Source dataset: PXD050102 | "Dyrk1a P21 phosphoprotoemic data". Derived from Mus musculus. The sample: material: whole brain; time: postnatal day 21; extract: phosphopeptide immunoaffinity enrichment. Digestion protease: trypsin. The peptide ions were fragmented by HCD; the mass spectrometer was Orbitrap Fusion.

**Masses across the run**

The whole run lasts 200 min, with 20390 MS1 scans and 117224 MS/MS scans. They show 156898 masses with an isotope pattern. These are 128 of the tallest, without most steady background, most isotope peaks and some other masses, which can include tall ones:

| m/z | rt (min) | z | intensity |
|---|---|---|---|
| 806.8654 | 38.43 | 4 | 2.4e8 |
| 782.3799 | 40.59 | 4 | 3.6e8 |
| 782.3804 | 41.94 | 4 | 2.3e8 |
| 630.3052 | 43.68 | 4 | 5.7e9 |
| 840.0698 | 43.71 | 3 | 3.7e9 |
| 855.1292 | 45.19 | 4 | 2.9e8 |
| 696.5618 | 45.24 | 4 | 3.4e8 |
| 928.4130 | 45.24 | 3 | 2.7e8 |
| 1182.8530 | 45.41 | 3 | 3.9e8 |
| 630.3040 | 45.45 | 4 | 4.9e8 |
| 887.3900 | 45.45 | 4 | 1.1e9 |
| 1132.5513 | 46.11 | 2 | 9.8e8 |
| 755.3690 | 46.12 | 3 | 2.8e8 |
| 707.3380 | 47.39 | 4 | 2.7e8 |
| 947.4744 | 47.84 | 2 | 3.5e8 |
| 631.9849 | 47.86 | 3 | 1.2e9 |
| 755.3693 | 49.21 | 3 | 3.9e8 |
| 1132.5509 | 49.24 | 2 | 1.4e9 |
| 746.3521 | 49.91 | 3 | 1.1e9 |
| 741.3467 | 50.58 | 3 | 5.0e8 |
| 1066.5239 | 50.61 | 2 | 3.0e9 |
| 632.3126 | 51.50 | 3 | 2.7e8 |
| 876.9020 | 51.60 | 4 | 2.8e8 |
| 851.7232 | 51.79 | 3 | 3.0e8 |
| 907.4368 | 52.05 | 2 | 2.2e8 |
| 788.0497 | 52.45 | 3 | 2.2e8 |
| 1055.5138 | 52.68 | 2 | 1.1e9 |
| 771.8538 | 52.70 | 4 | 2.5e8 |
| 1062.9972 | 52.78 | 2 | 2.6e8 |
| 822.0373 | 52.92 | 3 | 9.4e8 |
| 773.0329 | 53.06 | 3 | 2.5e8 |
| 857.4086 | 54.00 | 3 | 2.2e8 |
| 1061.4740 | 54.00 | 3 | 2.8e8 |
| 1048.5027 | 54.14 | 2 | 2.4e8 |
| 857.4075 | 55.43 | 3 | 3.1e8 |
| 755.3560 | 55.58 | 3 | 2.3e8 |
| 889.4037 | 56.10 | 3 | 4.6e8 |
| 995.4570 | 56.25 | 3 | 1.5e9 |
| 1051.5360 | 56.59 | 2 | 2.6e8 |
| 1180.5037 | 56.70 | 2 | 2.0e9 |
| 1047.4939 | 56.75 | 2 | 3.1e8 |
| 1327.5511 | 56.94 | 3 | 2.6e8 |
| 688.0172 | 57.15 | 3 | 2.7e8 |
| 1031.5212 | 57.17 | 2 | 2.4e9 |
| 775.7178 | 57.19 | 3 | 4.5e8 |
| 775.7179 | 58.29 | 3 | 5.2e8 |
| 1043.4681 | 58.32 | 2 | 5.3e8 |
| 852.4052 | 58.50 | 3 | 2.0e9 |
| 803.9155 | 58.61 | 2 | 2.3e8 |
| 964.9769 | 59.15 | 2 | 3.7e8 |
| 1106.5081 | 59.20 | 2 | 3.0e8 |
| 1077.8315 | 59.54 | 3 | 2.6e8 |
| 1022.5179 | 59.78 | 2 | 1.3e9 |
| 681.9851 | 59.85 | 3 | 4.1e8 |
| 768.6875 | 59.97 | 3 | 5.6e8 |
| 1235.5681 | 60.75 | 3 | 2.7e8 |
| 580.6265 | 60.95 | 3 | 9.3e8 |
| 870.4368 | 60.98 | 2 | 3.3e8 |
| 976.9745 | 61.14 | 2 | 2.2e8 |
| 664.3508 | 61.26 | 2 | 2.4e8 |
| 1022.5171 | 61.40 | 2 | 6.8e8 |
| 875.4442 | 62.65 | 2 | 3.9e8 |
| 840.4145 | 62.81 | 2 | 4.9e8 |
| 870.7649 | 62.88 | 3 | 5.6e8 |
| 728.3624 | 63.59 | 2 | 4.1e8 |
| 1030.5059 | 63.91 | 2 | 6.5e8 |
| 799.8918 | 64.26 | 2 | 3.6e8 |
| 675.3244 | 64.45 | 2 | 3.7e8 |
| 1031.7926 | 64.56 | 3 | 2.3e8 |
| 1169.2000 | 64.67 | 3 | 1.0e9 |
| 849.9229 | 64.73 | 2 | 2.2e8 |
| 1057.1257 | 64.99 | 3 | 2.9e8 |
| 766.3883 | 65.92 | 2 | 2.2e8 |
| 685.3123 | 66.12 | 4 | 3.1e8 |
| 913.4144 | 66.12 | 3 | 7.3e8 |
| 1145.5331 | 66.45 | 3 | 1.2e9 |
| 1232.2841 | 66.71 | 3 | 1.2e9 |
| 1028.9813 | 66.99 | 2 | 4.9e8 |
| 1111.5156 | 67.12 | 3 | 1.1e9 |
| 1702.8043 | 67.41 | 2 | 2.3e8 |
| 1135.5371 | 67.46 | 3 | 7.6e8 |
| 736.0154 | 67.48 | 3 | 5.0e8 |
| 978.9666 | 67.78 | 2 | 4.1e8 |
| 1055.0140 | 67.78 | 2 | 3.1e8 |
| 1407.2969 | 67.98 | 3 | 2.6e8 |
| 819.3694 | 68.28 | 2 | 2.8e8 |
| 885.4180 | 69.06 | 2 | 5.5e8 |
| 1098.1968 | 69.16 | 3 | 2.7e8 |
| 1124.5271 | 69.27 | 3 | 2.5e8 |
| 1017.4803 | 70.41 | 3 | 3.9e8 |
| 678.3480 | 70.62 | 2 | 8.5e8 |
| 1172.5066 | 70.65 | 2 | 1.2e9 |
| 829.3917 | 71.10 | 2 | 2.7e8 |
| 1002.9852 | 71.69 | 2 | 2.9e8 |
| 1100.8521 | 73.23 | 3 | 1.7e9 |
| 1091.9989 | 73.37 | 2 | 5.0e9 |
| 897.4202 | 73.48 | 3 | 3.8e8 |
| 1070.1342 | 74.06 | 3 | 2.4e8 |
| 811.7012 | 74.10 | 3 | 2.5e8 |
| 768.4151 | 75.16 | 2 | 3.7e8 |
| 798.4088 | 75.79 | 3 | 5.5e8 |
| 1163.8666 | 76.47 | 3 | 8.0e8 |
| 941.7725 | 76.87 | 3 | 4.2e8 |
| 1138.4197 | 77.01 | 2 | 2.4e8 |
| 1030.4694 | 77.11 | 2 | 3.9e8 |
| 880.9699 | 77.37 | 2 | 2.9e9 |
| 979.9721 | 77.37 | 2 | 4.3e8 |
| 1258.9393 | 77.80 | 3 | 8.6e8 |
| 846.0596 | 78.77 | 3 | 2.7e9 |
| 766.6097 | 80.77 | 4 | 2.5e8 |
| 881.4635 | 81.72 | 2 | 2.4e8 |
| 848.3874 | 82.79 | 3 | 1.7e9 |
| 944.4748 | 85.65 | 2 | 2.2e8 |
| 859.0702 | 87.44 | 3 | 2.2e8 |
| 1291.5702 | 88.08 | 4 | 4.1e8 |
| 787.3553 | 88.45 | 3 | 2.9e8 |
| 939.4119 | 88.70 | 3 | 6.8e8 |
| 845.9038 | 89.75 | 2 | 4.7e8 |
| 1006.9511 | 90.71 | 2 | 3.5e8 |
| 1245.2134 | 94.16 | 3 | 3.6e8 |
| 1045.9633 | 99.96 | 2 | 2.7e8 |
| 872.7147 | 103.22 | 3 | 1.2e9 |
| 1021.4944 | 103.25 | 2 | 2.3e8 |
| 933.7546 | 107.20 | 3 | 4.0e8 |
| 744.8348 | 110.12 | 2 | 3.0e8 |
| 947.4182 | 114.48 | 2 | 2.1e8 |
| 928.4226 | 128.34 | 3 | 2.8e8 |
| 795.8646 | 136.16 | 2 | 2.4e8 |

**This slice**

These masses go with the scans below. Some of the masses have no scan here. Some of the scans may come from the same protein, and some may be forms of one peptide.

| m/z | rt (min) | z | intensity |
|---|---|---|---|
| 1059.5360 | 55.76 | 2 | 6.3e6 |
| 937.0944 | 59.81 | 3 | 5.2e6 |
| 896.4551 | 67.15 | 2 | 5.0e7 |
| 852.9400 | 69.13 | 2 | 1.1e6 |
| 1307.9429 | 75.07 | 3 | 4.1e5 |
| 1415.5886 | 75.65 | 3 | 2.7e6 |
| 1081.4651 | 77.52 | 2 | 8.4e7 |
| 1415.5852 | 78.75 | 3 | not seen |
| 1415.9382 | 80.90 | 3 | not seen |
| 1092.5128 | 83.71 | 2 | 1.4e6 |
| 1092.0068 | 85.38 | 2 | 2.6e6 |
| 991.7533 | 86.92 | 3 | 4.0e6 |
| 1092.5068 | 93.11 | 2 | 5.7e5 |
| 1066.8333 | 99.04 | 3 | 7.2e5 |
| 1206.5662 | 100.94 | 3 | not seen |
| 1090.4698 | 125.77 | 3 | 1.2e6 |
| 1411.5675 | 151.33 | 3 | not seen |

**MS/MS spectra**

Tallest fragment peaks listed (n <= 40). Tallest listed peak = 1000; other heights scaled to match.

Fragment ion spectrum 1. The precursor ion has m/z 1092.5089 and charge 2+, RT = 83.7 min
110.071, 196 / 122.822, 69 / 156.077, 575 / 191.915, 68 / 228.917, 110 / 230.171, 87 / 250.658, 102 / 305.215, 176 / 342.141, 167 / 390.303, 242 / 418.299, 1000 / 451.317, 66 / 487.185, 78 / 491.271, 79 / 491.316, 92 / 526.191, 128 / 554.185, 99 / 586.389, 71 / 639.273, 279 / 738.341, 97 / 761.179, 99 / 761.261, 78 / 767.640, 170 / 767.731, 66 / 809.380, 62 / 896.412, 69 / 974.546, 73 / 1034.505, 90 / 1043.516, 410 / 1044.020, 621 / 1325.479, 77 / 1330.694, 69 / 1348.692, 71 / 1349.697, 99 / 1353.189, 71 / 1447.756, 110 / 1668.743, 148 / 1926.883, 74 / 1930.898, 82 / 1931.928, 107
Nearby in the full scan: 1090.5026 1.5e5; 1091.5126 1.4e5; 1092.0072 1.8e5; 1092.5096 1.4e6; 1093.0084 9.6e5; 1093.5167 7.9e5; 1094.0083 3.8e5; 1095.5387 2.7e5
Explained peaks: 156.077 [y1] | 342.141 [y3] | 418.299 [b1] | 586.389 [b3] | 974.546 [b7] | 1348.692 [b11] | 1447.756 [b12] | 526.191 [y5-H3PO4] | 639.273 [y6-H3PO4] | 738.341 [y7-H3PO4] | 809.380 [y8-H3PO4] | 896.412 [y9-H3PO4] | 1668.743 [y17-H3PO4] | 390.303 [a1] | 1043.516 [p-H3PO4^2] | 110.071 [imm. H] | 305.215 [intact tag] | 1044.020 [p-H3PO4^2+i] | 1349.697 [b11+i]
Peptide call: (tmtpro)-LPATSAESESAVIS(ph)DGEH
Assignment confidence: near certain
Source protein: Hydroxymethylglutaryl-CoA synthase, cytoplasmic (Hmgcs1, Q8JZK9) (or a close relative)

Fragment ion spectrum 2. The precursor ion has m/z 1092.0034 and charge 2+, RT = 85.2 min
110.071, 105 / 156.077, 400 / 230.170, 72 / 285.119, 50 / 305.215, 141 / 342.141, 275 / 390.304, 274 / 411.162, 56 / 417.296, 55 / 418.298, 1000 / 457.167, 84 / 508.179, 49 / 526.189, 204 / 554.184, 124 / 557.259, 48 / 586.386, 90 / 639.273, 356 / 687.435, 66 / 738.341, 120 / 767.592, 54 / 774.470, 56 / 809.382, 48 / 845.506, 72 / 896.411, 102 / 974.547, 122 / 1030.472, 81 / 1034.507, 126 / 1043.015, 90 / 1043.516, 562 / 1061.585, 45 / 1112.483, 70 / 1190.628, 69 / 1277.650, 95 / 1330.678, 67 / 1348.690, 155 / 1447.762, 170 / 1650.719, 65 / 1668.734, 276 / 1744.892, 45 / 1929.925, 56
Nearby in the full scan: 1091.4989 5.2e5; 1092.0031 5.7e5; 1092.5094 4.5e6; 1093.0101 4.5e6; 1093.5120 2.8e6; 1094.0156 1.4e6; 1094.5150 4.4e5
Explained peaks: 156.077 [y1] | 285.119 [y2] | 342.141 [y3] | 418.298 [b1] | 586.386 [b3] | 687.435 [b4] | 774.470 [b5] | 845.506 [b6] | 974.547 [b7] | 1061.585 [b8] | 1190.628 [b9] | 1277.650 [b10] | 1348.690 [b11] | 1447.762 [b12] | 1330.678 [b11-H2O] | 390.304 [a1] | 1043.015 [p-H3PO4^2] | 557.259 [int(PATSAE)] | 110.071 [imm. H] | 305.215 [intact tag]
Peptide call: (tmtpro)-LPATSAESESAVIS(ph)NGEH
Assignment confidence: very likely
Source protein: Hydroxymethylglutaryl-CoA synthase, cytoplasmic (Hmgcs1, Q8JZK9)

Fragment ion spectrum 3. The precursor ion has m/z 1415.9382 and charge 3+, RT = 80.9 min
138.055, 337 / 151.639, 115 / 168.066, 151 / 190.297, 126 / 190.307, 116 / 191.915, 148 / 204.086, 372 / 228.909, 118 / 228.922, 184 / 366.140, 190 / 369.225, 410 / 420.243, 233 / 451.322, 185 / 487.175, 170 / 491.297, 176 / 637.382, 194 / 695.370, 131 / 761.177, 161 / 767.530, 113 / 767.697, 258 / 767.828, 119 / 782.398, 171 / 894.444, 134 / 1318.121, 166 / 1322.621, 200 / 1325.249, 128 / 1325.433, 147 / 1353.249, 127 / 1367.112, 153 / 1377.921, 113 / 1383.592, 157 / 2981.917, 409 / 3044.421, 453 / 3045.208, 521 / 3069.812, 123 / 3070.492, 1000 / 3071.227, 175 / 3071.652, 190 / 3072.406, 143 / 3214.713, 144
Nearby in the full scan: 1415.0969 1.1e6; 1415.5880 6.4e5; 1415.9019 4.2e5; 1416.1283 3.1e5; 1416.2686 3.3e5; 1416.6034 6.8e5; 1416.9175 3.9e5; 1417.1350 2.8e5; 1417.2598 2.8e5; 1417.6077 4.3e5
Explained peaks: 369.225 [y3] | 420.243 [b1] | 695.370 [b3] | 782.398 [b4] | 1322.621 [b9]
Peptide call: (tmtpro)-DFQSPGEQEPLSSEENYHSSC(cam)FSQSDSQC(cam)GS(ph)PPR isolated at M+1
Assignment confidence: long shot
Also possible: (tmtpro)-DFQSPGEQEPLSSEENYHSSC(cam)FSQSDS(ph)QC(cam)GSPPR isolated at M+1 [long shot]; (tmtpro)-DFQSPGEQEPLSSEENYHSSC(cam)FSQS(ph)DSQC(cam)GSPPR isolated at M+1 [long shot]
Source protein: Rho GTPase-activating protein 12 (Arhgap12, Q8C0D4), if the peptide is right

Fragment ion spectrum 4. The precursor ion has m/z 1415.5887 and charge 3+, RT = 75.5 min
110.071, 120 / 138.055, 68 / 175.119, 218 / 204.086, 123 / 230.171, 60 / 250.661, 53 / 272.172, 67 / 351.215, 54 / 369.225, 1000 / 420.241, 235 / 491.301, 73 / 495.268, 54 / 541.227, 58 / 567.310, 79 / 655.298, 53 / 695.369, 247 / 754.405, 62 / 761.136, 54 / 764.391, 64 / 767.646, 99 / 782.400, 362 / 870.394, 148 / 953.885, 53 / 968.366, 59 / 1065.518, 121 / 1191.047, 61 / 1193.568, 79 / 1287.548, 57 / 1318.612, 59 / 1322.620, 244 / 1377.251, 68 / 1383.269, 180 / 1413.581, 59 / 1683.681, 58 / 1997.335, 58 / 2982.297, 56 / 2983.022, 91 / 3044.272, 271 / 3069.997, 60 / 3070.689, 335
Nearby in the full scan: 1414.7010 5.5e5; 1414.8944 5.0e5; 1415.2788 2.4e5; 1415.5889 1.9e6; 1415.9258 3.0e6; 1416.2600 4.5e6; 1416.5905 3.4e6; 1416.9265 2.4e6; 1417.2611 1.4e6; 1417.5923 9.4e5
Explained peaks: 175.119 [y1] | 272.172 [y2] | 369.225 [y3] | 968.366 [y8] | 420.241 [b1] | 567.310 [b2] | 695.369 [b3] | 782.400 [b4] | 1065.518 [b7] | 1193.568 [b8] | 1322.620 [b9] | 351.215 [y3-H2O] | 495.268 [y5-H3PO4] | 655.298 [y6-H3PO4] | 870.394 [y8-H3PO4] | 1287.548 [y12-H3PO4] | 764.391 [b4-H2O] | 754.405 [a4] | 541.227 [int(PGEQE)] | 110.071 [imm. H]
Peptide call: (tmtpro)-DFQSPGEQEPLSSEENYHSSC(cam)FSQSDSQC(cam)GS(ph)PPR
Assignment confidence: very likely
Source protein: Rho GTPase-activating protein 12 (Arhgap12, Q8C0D4)

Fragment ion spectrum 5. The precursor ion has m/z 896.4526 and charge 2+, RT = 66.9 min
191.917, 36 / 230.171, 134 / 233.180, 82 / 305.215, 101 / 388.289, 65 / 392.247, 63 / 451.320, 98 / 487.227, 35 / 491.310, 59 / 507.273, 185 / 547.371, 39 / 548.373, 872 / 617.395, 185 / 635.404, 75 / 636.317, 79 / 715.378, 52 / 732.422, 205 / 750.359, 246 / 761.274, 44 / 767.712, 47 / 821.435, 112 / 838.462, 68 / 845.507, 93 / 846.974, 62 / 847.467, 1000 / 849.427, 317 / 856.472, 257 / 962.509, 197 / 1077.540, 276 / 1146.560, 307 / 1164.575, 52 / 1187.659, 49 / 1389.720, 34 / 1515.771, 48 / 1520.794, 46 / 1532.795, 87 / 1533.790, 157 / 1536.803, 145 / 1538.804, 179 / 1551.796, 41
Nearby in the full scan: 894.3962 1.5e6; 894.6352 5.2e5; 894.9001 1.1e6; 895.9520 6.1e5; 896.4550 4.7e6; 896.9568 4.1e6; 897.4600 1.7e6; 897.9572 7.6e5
Explained peaks: 451.320 [y1] | 548.373 [y2] | 715.378 [y3] | 392.247 [b1] | 507.273 [b2] | 636.317 [b3] | 750.359 [b4] | 849.427 [b5] | 962.509 [b6] | 1077.540 [b7] | 617.395 [y3-H3PO4] | 732.422 [y4-H3PO4] | 845.507 [y5-H3PO4] | 1187.659 [y8-H3PO4] | 1146.560 [b8-H3PO4] | 821.435 [a5] | 847.467 [p-H3PO4^2] | 305.215 [intact tag]
Peptide call: (tmtpro)-SDENVLDS(ph)PK(tmtpro)
Assignment confidence: near certain
Source protein: Bridge-like lipid transfer protein family member 1 (Bltp1, A2AAE1)

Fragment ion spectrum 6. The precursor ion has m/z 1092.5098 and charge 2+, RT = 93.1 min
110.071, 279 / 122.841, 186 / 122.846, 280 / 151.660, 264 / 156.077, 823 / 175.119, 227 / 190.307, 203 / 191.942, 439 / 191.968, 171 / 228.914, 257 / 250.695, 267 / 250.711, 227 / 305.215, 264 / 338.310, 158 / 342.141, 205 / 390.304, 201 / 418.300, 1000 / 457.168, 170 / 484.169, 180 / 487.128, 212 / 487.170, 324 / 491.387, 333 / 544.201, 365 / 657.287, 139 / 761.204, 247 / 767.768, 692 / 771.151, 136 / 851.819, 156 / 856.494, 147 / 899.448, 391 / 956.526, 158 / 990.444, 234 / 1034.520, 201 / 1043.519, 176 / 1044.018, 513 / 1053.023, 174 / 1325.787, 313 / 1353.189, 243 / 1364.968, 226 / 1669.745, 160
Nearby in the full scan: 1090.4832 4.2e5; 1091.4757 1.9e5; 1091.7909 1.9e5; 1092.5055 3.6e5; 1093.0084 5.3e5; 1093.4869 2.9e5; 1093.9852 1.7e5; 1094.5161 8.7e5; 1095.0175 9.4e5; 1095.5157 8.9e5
The same precursor as scan 1, but 9 min later. A modification may sit on another residue here, which would move the fragments between the two sites. Recurring here: that scan's b1, y1 and y3.
Explained peaks: 156.077 [y1] | 342.141 [y3] | 457.168 [y4] | 544.201 [y5] | 657.287 [y6] | 418.300 [b1] | 390.304 [a1] | 1043.519 [p-H3PO4^2] | 110.071 [imm. H] | 305.215 [intact tag]
Peptide call: (tmtpro)-LPATS(ph)AESESAVISDGEH
Assignment confidence: toss-up
Also possible: (tmtpro)-LPAT(ph)SAESESAVISDGEH [long shot]
Source protein: Hydroxymethylglutaryl-CoA synthase, cytoplasmic (Hmgcs1, Q8JZK9) (or a close relative)

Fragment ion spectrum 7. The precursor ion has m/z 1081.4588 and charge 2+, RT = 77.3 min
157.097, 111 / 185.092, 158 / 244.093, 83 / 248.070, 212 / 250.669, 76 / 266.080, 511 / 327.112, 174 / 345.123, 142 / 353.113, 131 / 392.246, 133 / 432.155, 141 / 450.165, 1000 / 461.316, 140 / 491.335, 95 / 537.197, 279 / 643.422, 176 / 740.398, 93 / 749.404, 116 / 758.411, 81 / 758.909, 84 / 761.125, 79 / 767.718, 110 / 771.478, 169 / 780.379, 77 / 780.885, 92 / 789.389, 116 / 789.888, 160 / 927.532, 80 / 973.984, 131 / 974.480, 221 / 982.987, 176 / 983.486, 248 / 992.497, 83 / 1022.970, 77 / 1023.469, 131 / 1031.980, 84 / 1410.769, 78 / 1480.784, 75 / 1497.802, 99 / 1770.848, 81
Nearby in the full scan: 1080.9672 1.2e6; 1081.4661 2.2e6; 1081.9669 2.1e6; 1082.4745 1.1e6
Explained peaks: 266.080 [y2] | 353.113 [y3] | 450.165 [y4] | 537.197 [y5] | 461.316 [b1] | 248.070 [y2-H2O] | 432.155 [y4-H2O] | 643.422 [b3-H3PO4] | 771.478 [b4-H3PO4] | 1031.980 [p-H3PO4^2] | 157.097 [int(SP-CO)] | 185.092 [int(SP)] | 327.112 [int(PSC(cam)-H2O)] | 345.123 [int(PSC(cam))]
Peptide call: (tmtpro)-RLS(ph)QSSLES(ph)ATSPSC(cam)S isolated at M+1
Assignment confidence: long shot
Also possible: (tmtpro)-RLS(ph)QSSLESATS(ph)PSC(cam)S isolated at M+1 [long shot]; (tmtpro)-RLS(ph)QSS(ph)LESATSPSC(cam)S isolated at M+1 [long shot]; (tmtpro)-RLS(ph)QSSLESAT(ph)SPSC(cam)S isolated at M+1 [long shot]
Source protein: Regulating synaptic membrane exocytosis protein 3 (Rims3, Q80U57), if the peptide is right

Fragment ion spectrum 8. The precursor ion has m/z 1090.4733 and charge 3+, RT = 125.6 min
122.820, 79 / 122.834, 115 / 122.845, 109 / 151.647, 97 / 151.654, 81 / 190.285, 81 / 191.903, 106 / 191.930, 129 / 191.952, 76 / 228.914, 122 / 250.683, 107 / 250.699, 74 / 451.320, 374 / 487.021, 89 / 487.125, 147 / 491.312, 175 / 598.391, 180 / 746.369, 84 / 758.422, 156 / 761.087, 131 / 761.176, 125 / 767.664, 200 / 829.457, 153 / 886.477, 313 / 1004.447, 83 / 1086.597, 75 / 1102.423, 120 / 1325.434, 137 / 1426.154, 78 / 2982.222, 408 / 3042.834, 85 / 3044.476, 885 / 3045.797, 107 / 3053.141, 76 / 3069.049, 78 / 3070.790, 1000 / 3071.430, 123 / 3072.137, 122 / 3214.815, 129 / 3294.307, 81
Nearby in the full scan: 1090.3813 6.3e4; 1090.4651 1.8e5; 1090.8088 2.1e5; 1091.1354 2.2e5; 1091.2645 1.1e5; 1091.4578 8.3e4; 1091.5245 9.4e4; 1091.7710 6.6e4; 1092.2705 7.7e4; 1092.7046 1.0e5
Explained peaks: 451.320 [y1] | 598.391 [y2] | 758.422 [y3] | 829.457 [y4] | 886.477 [y5] | 1086.597 [y7] | 1102.423 [b6] | 746.369 [b4-H3PO4] | 1004.447 [b6-H3PO4]
Peptide call: (tmtpro)-NES(ph)EEEENAS(ph)LDEQDSLGAC(cam)FK(tmtpro)
Assignment confidence: very likely
Source protein: Histone lysine demethylase PHF8 (Phf8, Q80TJ7)

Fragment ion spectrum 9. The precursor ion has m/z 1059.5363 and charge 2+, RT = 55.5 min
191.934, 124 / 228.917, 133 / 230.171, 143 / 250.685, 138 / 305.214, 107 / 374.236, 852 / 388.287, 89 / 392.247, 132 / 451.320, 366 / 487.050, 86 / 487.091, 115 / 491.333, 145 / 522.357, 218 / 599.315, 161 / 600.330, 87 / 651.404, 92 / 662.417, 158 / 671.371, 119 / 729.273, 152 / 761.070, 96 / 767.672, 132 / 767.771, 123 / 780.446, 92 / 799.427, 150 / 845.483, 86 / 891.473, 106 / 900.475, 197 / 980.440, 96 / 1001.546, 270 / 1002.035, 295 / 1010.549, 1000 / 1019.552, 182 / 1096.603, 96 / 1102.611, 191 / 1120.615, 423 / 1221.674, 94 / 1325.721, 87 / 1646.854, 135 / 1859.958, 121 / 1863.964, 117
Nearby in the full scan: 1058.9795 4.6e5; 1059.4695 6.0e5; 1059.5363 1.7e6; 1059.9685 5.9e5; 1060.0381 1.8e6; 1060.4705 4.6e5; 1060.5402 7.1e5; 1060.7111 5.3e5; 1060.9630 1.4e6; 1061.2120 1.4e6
Explained peaks: 451.320 [y1] | 522.357 [y2] | 392.247 [b1] | 1120.615 [b7] | 1001.546 [b6-H2O] | 1010.549 [p-H3PO4^2] | 305.214 [intact tag]
Peptide call: (tmtpro)-SNPM(ox)RITDS(ph)HGAK(tmtpro)
Assignment confidence: toss-up
Also possible: (tmtpro)-S(ph)NPM(ox)RITDSHGAK(tmtpro) [long shot]
Source protein: Gene model 608, (NCBI) (Usf3, B2RUQ2), if the peptide is right

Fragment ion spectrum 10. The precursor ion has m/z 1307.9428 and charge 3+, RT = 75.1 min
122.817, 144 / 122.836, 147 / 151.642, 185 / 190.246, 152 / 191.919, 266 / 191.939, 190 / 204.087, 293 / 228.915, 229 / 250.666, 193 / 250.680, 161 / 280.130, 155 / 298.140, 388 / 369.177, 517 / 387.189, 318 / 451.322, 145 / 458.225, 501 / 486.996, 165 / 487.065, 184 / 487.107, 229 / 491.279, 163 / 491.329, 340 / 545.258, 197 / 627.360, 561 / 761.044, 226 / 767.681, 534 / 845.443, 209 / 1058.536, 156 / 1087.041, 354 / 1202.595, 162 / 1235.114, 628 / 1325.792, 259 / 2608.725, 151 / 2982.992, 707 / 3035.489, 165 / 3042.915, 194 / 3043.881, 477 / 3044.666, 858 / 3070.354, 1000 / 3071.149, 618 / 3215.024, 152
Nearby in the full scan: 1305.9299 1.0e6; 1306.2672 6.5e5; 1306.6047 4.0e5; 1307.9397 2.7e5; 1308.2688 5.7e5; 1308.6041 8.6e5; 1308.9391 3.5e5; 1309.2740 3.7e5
Explained peaks: 627.360 [y6] | 845.443 [y13^2] | 1058.536 [y17^2] | 1087.041 [y18^2] | 1235.114 [y21^2] | 387.189 [b4] | 458.225 [b5] | 545.258 [b6] | 298.140 [b3-H2O] | 369.177 [b4-H2O]
Peptide call: (ac)-ATTAASSAS(ph)EPEVEPQAGPEAEGEEDEAK(tmtpro)PAGVQR
Assignment confidence: toss-up
Also possible: (ac)-ATTAASS(ph)ASEPEVEPQAGPEAEGEEDEAK(tmtpro)PAGVQR [long shot]
Source protein: Spliceosome associated factor 3, U4/U6 recycling protein (Sart3, Q9JLI8), if the peptide is right

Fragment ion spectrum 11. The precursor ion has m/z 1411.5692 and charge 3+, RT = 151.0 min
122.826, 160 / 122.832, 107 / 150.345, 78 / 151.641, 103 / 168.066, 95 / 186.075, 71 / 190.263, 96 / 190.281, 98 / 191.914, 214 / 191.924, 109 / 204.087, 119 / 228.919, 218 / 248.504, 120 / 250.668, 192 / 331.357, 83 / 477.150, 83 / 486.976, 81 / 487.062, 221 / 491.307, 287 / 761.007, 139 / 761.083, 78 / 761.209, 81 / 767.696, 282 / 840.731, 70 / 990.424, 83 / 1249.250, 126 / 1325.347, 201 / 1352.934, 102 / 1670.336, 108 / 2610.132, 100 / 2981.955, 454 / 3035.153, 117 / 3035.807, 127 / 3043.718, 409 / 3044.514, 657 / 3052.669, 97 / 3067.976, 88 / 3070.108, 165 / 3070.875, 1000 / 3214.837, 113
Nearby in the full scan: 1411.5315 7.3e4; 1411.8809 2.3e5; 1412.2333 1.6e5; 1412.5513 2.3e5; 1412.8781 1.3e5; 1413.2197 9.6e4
Explained peaks: no ion series assigned
Peptide call: no reliable match

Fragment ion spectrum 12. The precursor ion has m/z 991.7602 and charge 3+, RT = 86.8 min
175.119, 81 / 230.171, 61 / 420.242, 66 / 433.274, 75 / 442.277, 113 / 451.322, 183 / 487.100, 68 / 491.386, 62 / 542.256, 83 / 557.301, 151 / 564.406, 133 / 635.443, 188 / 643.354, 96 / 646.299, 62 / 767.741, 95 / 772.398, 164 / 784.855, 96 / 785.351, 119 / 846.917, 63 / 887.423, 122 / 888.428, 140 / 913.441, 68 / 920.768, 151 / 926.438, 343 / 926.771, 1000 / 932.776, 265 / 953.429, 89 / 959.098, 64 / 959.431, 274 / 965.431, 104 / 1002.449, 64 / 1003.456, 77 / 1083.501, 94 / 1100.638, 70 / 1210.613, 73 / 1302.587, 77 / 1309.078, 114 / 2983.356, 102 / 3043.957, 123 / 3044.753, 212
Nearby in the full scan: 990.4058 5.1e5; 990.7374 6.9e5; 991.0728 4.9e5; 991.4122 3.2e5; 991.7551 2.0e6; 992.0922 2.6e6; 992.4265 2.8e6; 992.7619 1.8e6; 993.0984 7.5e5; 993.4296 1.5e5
Explained peaks: 175.119 [y1] | 442.277 [y4] | 643.354 [y6] | 772.398 [y7] | 887.423 [y8] | 1002.449 [y9] | 433.274 [b1] | 846.917 [b12-H3PO4^2] | 959.098 [p-H3PO4^3] | 1003.456 [y9+i]
Peptide call: (tmtpro)-QFS(ph)VQAEDEREST(ph)DDESNPLGR
Assignment confidence: toss-up
Also possible: (tmtpro)-QFS(ph)VQAEDERES(ph)TDDESNPLGR [long shot]; (tmtpro)-QFSVQAEDERES(ph)T(ph)DDESNPLGR [long shot]
Source protein: E3 ubiquitin-protein ligase TRIP12 (Trip12, G5E870)

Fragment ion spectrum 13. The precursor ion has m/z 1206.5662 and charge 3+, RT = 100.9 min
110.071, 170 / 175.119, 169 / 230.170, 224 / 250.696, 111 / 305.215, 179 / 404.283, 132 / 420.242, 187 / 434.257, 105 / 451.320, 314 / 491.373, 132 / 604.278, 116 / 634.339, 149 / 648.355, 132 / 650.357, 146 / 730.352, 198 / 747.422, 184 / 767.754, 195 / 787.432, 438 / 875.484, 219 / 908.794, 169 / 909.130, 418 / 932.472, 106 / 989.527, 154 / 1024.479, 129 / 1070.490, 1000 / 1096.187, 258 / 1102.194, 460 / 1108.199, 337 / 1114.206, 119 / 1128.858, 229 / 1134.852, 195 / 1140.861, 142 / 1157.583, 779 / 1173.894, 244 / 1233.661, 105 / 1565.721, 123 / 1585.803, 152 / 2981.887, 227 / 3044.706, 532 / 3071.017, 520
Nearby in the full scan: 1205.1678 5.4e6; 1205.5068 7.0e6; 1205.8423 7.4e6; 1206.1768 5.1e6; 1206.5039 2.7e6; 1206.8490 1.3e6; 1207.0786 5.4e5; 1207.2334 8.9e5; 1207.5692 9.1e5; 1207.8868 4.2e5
Explained peaks: 175.119 [y1] | 730.352 [y6] | 1070.490 [y9] | 604.278 [y10^2] | 1024.479 [y19^2] | 434.257 [b1] | 634.339 [b3] | 747.422 [b4] | 875.484 [b5] | 989.527 [b6] | 1585.803 [b12-H3PO4] | 1173.894 [p-H3PO4^3] | 110.071 [imm. H] | 305.215 [intact tag]
Peptide call: (tmtpro)-EEALQNIS(ph)ADDLPDSASQAAHPQDSAFSYR
Assignment confidence: very likely
Source protein: GTPase-activating protein and VPS9 domain-containing protein 1 (Gapvd1, Q6PAR5)

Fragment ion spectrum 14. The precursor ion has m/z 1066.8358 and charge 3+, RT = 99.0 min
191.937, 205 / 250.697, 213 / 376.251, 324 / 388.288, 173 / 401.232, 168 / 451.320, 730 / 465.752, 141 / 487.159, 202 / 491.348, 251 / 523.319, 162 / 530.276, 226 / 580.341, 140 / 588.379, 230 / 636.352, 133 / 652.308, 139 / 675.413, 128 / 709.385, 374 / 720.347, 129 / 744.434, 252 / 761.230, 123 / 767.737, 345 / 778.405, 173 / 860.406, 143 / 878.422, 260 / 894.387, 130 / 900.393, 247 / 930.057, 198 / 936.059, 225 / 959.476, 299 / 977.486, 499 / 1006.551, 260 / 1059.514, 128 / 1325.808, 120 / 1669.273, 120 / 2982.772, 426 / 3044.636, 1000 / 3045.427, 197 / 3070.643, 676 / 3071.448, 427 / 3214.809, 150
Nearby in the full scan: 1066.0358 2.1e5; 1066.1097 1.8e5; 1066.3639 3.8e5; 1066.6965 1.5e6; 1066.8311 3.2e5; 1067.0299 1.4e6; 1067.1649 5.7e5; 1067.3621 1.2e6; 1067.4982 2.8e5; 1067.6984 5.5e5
Explained peaks: 451.320 [y1] | 1006.551 [y6] | 720.347 [b4] | 878.422 [b6] | 977.486 [b7] | 636.352 [y9-H3PO4^2] | 860.406 [b6-H2O] | 959.476 [b7-H2O]
Peptide call: (tmtpro)-DDGQASVPTEISGTS(ph)PVS(ph)PNTQDK(tmtpro)
Assignment confidence: toss-up
Also possible: (tmtpro)-DDGQASVPT(ph)EISGTSPVS(ph)PNTQDK(tmtpro) [long shot]; (tmtpro)-DDGQASVPTEIS(ph)GTSPVS(ph)PNTQDK(tmtpro) [long shot]; (tmtpro)-DDGQASVPTEISGT(ph)SPVS(ph)PNTQDK(tmtpro) [long shot]
Source protein: Bridge-like lipid transfer protein family member 1 (Bltp1, A2AAE1)

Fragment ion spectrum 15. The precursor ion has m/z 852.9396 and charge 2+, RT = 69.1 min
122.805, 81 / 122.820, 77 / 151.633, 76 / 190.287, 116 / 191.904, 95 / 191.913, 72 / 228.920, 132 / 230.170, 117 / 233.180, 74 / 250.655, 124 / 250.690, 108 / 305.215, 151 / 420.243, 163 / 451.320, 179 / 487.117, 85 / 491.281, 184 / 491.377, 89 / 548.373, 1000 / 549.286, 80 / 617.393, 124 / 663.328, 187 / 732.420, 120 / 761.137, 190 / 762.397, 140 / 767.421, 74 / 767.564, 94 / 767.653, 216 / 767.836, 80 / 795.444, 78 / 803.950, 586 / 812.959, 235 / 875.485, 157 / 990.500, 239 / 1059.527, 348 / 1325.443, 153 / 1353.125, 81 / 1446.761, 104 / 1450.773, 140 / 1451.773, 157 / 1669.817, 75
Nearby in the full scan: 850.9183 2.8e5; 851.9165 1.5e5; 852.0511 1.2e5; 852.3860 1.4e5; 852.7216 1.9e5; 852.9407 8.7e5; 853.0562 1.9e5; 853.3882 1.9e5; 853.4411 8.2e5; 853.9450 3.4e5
Relative to scan 5, the neutral mass is about 87.03 Da lighter. The peaks in common include scan 5's y1 and y2. Shifted by that mass: scan 5's b2 to 420.243 (b1 here), b3 to 549.286 (b2 here), b4 to 663.328 (b3 here), b5 to 762.397 (b4 here), b6 to 875.485 (b5 here).
Explained peaks: 451.320 [y1] | 548.373 [y2] | 420.243 [b1] | 549.286 [b2] | 663.328 [b3] | 762.397 [b4] | 875.485 [b5] | 990.500 [b6] | 617.393 [y3-H3PO4] | 732.420 [y4-H3PO4] | 1059.527 [b7-H3PO4] | 803.950 [p-H3PO4^2] | 305.215 [intact tag]
Peptide call: (tmtpro)-DENVLDS(ph)PK(tmtpro)
Assignment confidence: near certain
Source protein: Bridge-like lipid transfer protein family member 1 (Bltp1, A2AAE1)

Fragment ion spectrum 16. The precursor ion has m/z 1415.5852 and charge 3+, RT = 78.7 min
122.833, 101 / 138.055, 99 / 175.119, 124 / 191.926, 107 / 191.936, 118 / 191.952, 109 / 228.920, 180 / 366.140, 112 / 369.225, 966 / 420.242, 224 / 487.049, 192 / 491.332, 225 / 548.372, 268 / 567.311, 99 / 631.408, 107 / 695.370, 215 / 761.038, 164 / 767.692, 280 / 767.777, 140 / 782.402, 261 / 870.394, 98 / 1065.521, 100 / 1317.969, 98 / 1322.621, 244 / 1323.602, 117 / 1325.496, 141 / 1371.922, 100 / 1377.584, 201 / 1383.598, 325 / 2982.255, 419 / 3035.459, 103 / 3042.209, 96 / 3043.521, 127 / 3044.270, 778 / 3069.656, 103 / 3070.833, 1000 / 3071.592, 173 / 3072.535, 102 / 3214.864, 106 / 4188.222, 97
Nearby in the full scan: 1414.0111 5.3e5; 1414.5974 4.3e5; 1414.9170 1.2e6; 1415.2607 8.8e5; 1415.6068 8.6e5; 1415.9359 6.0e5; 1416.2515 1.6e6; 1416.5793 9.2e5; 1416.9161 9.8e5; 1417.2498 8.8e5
Same precursor as scan 4, but 3 min later. Shared peaks include scan 4's b1, b2, b3, b4, b7, b9, y1 and y3.
Explained peaks: 175.119 [y1] | 369.225 [y3] | 420.242 [b1] | 567.311 [b2] | 695.370 [b3] | 782.402 [b4] | 1065.521 [b7] | 1322.621 [b9] | 870.394 [y8-H3PO4]
Peptide call: (tmtpro)-DFQSPGEQEPLSSEENYHSSC(cam)FSQSDSQC(cam)GS(ph)PPR
Assignment confidence: likely
Also possible: (tmtpro)-DFQSPGEQEPLSSEENYHSSC(cam)FSQSDS(ph)QC(cam)GSPPR [long shot]
Source protein: Rho GTPase-activating protein 12 (Arhgap12, Q8C0D4)

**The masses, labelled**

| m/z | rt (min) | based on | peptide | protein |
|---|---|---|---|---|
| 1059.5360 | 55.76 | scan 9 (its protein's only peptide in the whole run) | (tmtpro)-SNPM(ox)RITDS(ph)HGAK(tmtpro) (uncertain) | Usf3, if the peptide is right (rests on one peptide) |
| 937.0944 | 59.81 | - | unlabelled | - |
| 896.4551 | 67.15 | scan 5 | (tmtpro)-SDENVLDS(ph)PK(tmtpro) | Bltp1 |
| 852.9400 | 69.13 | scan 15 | (tmtpro)-DENVLDS(ph)PK(tmtpro) | Bltp1 |
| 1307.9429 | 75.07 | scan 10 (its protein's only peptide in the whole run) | (ac)-ATTAASSAS(ph)EPEVEPQAGPEAEGEEDEAK(tmtpro)PAGVQR (only a guess) | Sart3, if the peptide is right (rests on one peptide) |
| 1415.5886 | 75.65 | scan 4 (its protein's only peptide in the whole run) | (tmtpro)-DFQSPGEQEPLSSEENYHSSC(cam)FSQSDSQC(cam)GS(ph)PPR | Arhgap12 (rests on one peptide) |
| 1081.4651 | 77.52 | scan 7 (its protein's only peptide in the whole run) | (tmtpro)-RLS(ph)QSSLES(ph)ATSPSC(cam)S isolated at M+1 (only a guess) | Rims3, if the peptide is right (rests on one peptide) |
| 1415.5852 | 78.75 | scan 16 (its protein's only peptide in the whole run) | (tmtpro)-DFQSPGEQEPLSSEENYHSSC(cam)FSQSDSQC(cam)GS(ph)PPR (site uncertain) | Arhgap12 (rests on one peptide) |
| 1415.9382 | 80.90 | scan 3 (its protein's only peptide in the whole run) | (tmtpro)-DFQSPGEQEPLSSEENYHSSC(cam)FSQSDSQC(cam)GS(ph)PPR isolated at M+1 (only a guess) | Arhgap12, if the peptide is right (rests on one peptide) |
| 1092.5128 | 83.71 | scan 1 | (tmtpro)-LPATSAESESAVIS(ph)DGEH | Hmgcs1 (or a close relative) |
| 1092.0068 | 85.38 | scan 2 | (tmtpro)-LPATSAESESAVIS(ph)NGEH | Hmgcs1 |
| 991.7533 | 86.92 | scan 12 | (tmtpro)-QFS(ph)VQAEDEREST(ph)DDESNPLGR (site uncertain) | Trip12 |
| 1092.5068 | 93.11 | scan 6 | (tmtpro)-LPATS(ph)AESESAVISDGEH (site uncertain) | Hmgcs1 (or a close relative) |
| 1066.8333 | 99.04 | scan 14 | (tmtpro)-DDGQASVPTEISGTS(ph)PVS(ph)PNTQDK(tmtpro) (site uncertain) | Bltp1 |
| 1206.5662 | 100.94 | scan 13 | (tmtpro)-EEALQNIS(ph)ADDLPDSASQAAHPQDSAFSYR | Gapvd1 |
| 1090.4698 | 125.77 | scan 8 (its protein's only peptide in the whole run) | (tmtpro)-NES(ph)EEEENAS(ph)LDEQDSLGAC(cam)FK(tmtpro) | Phf8 (rests on one peptide) |
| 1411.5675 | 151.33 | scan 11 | unlabelled | - |

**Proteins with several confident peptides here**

- Scans 1, 2 and 6: 2 peptides of Hydroxymethylglutaryl-CoA synthase, cytoplasmic (Hmgcs1, Q8JZK9). These scans cover residues 503-520 of its 520 residues. 1 of the peptides could also come from a close relative.
- Scans 5, 14 and 15: 3 peptides of Bridge-like lipid transfer protein family member 1 (Bltp1, A2AAE1). These scans cover residues 1273-1296 and 1348-1357 of its 5005 residues.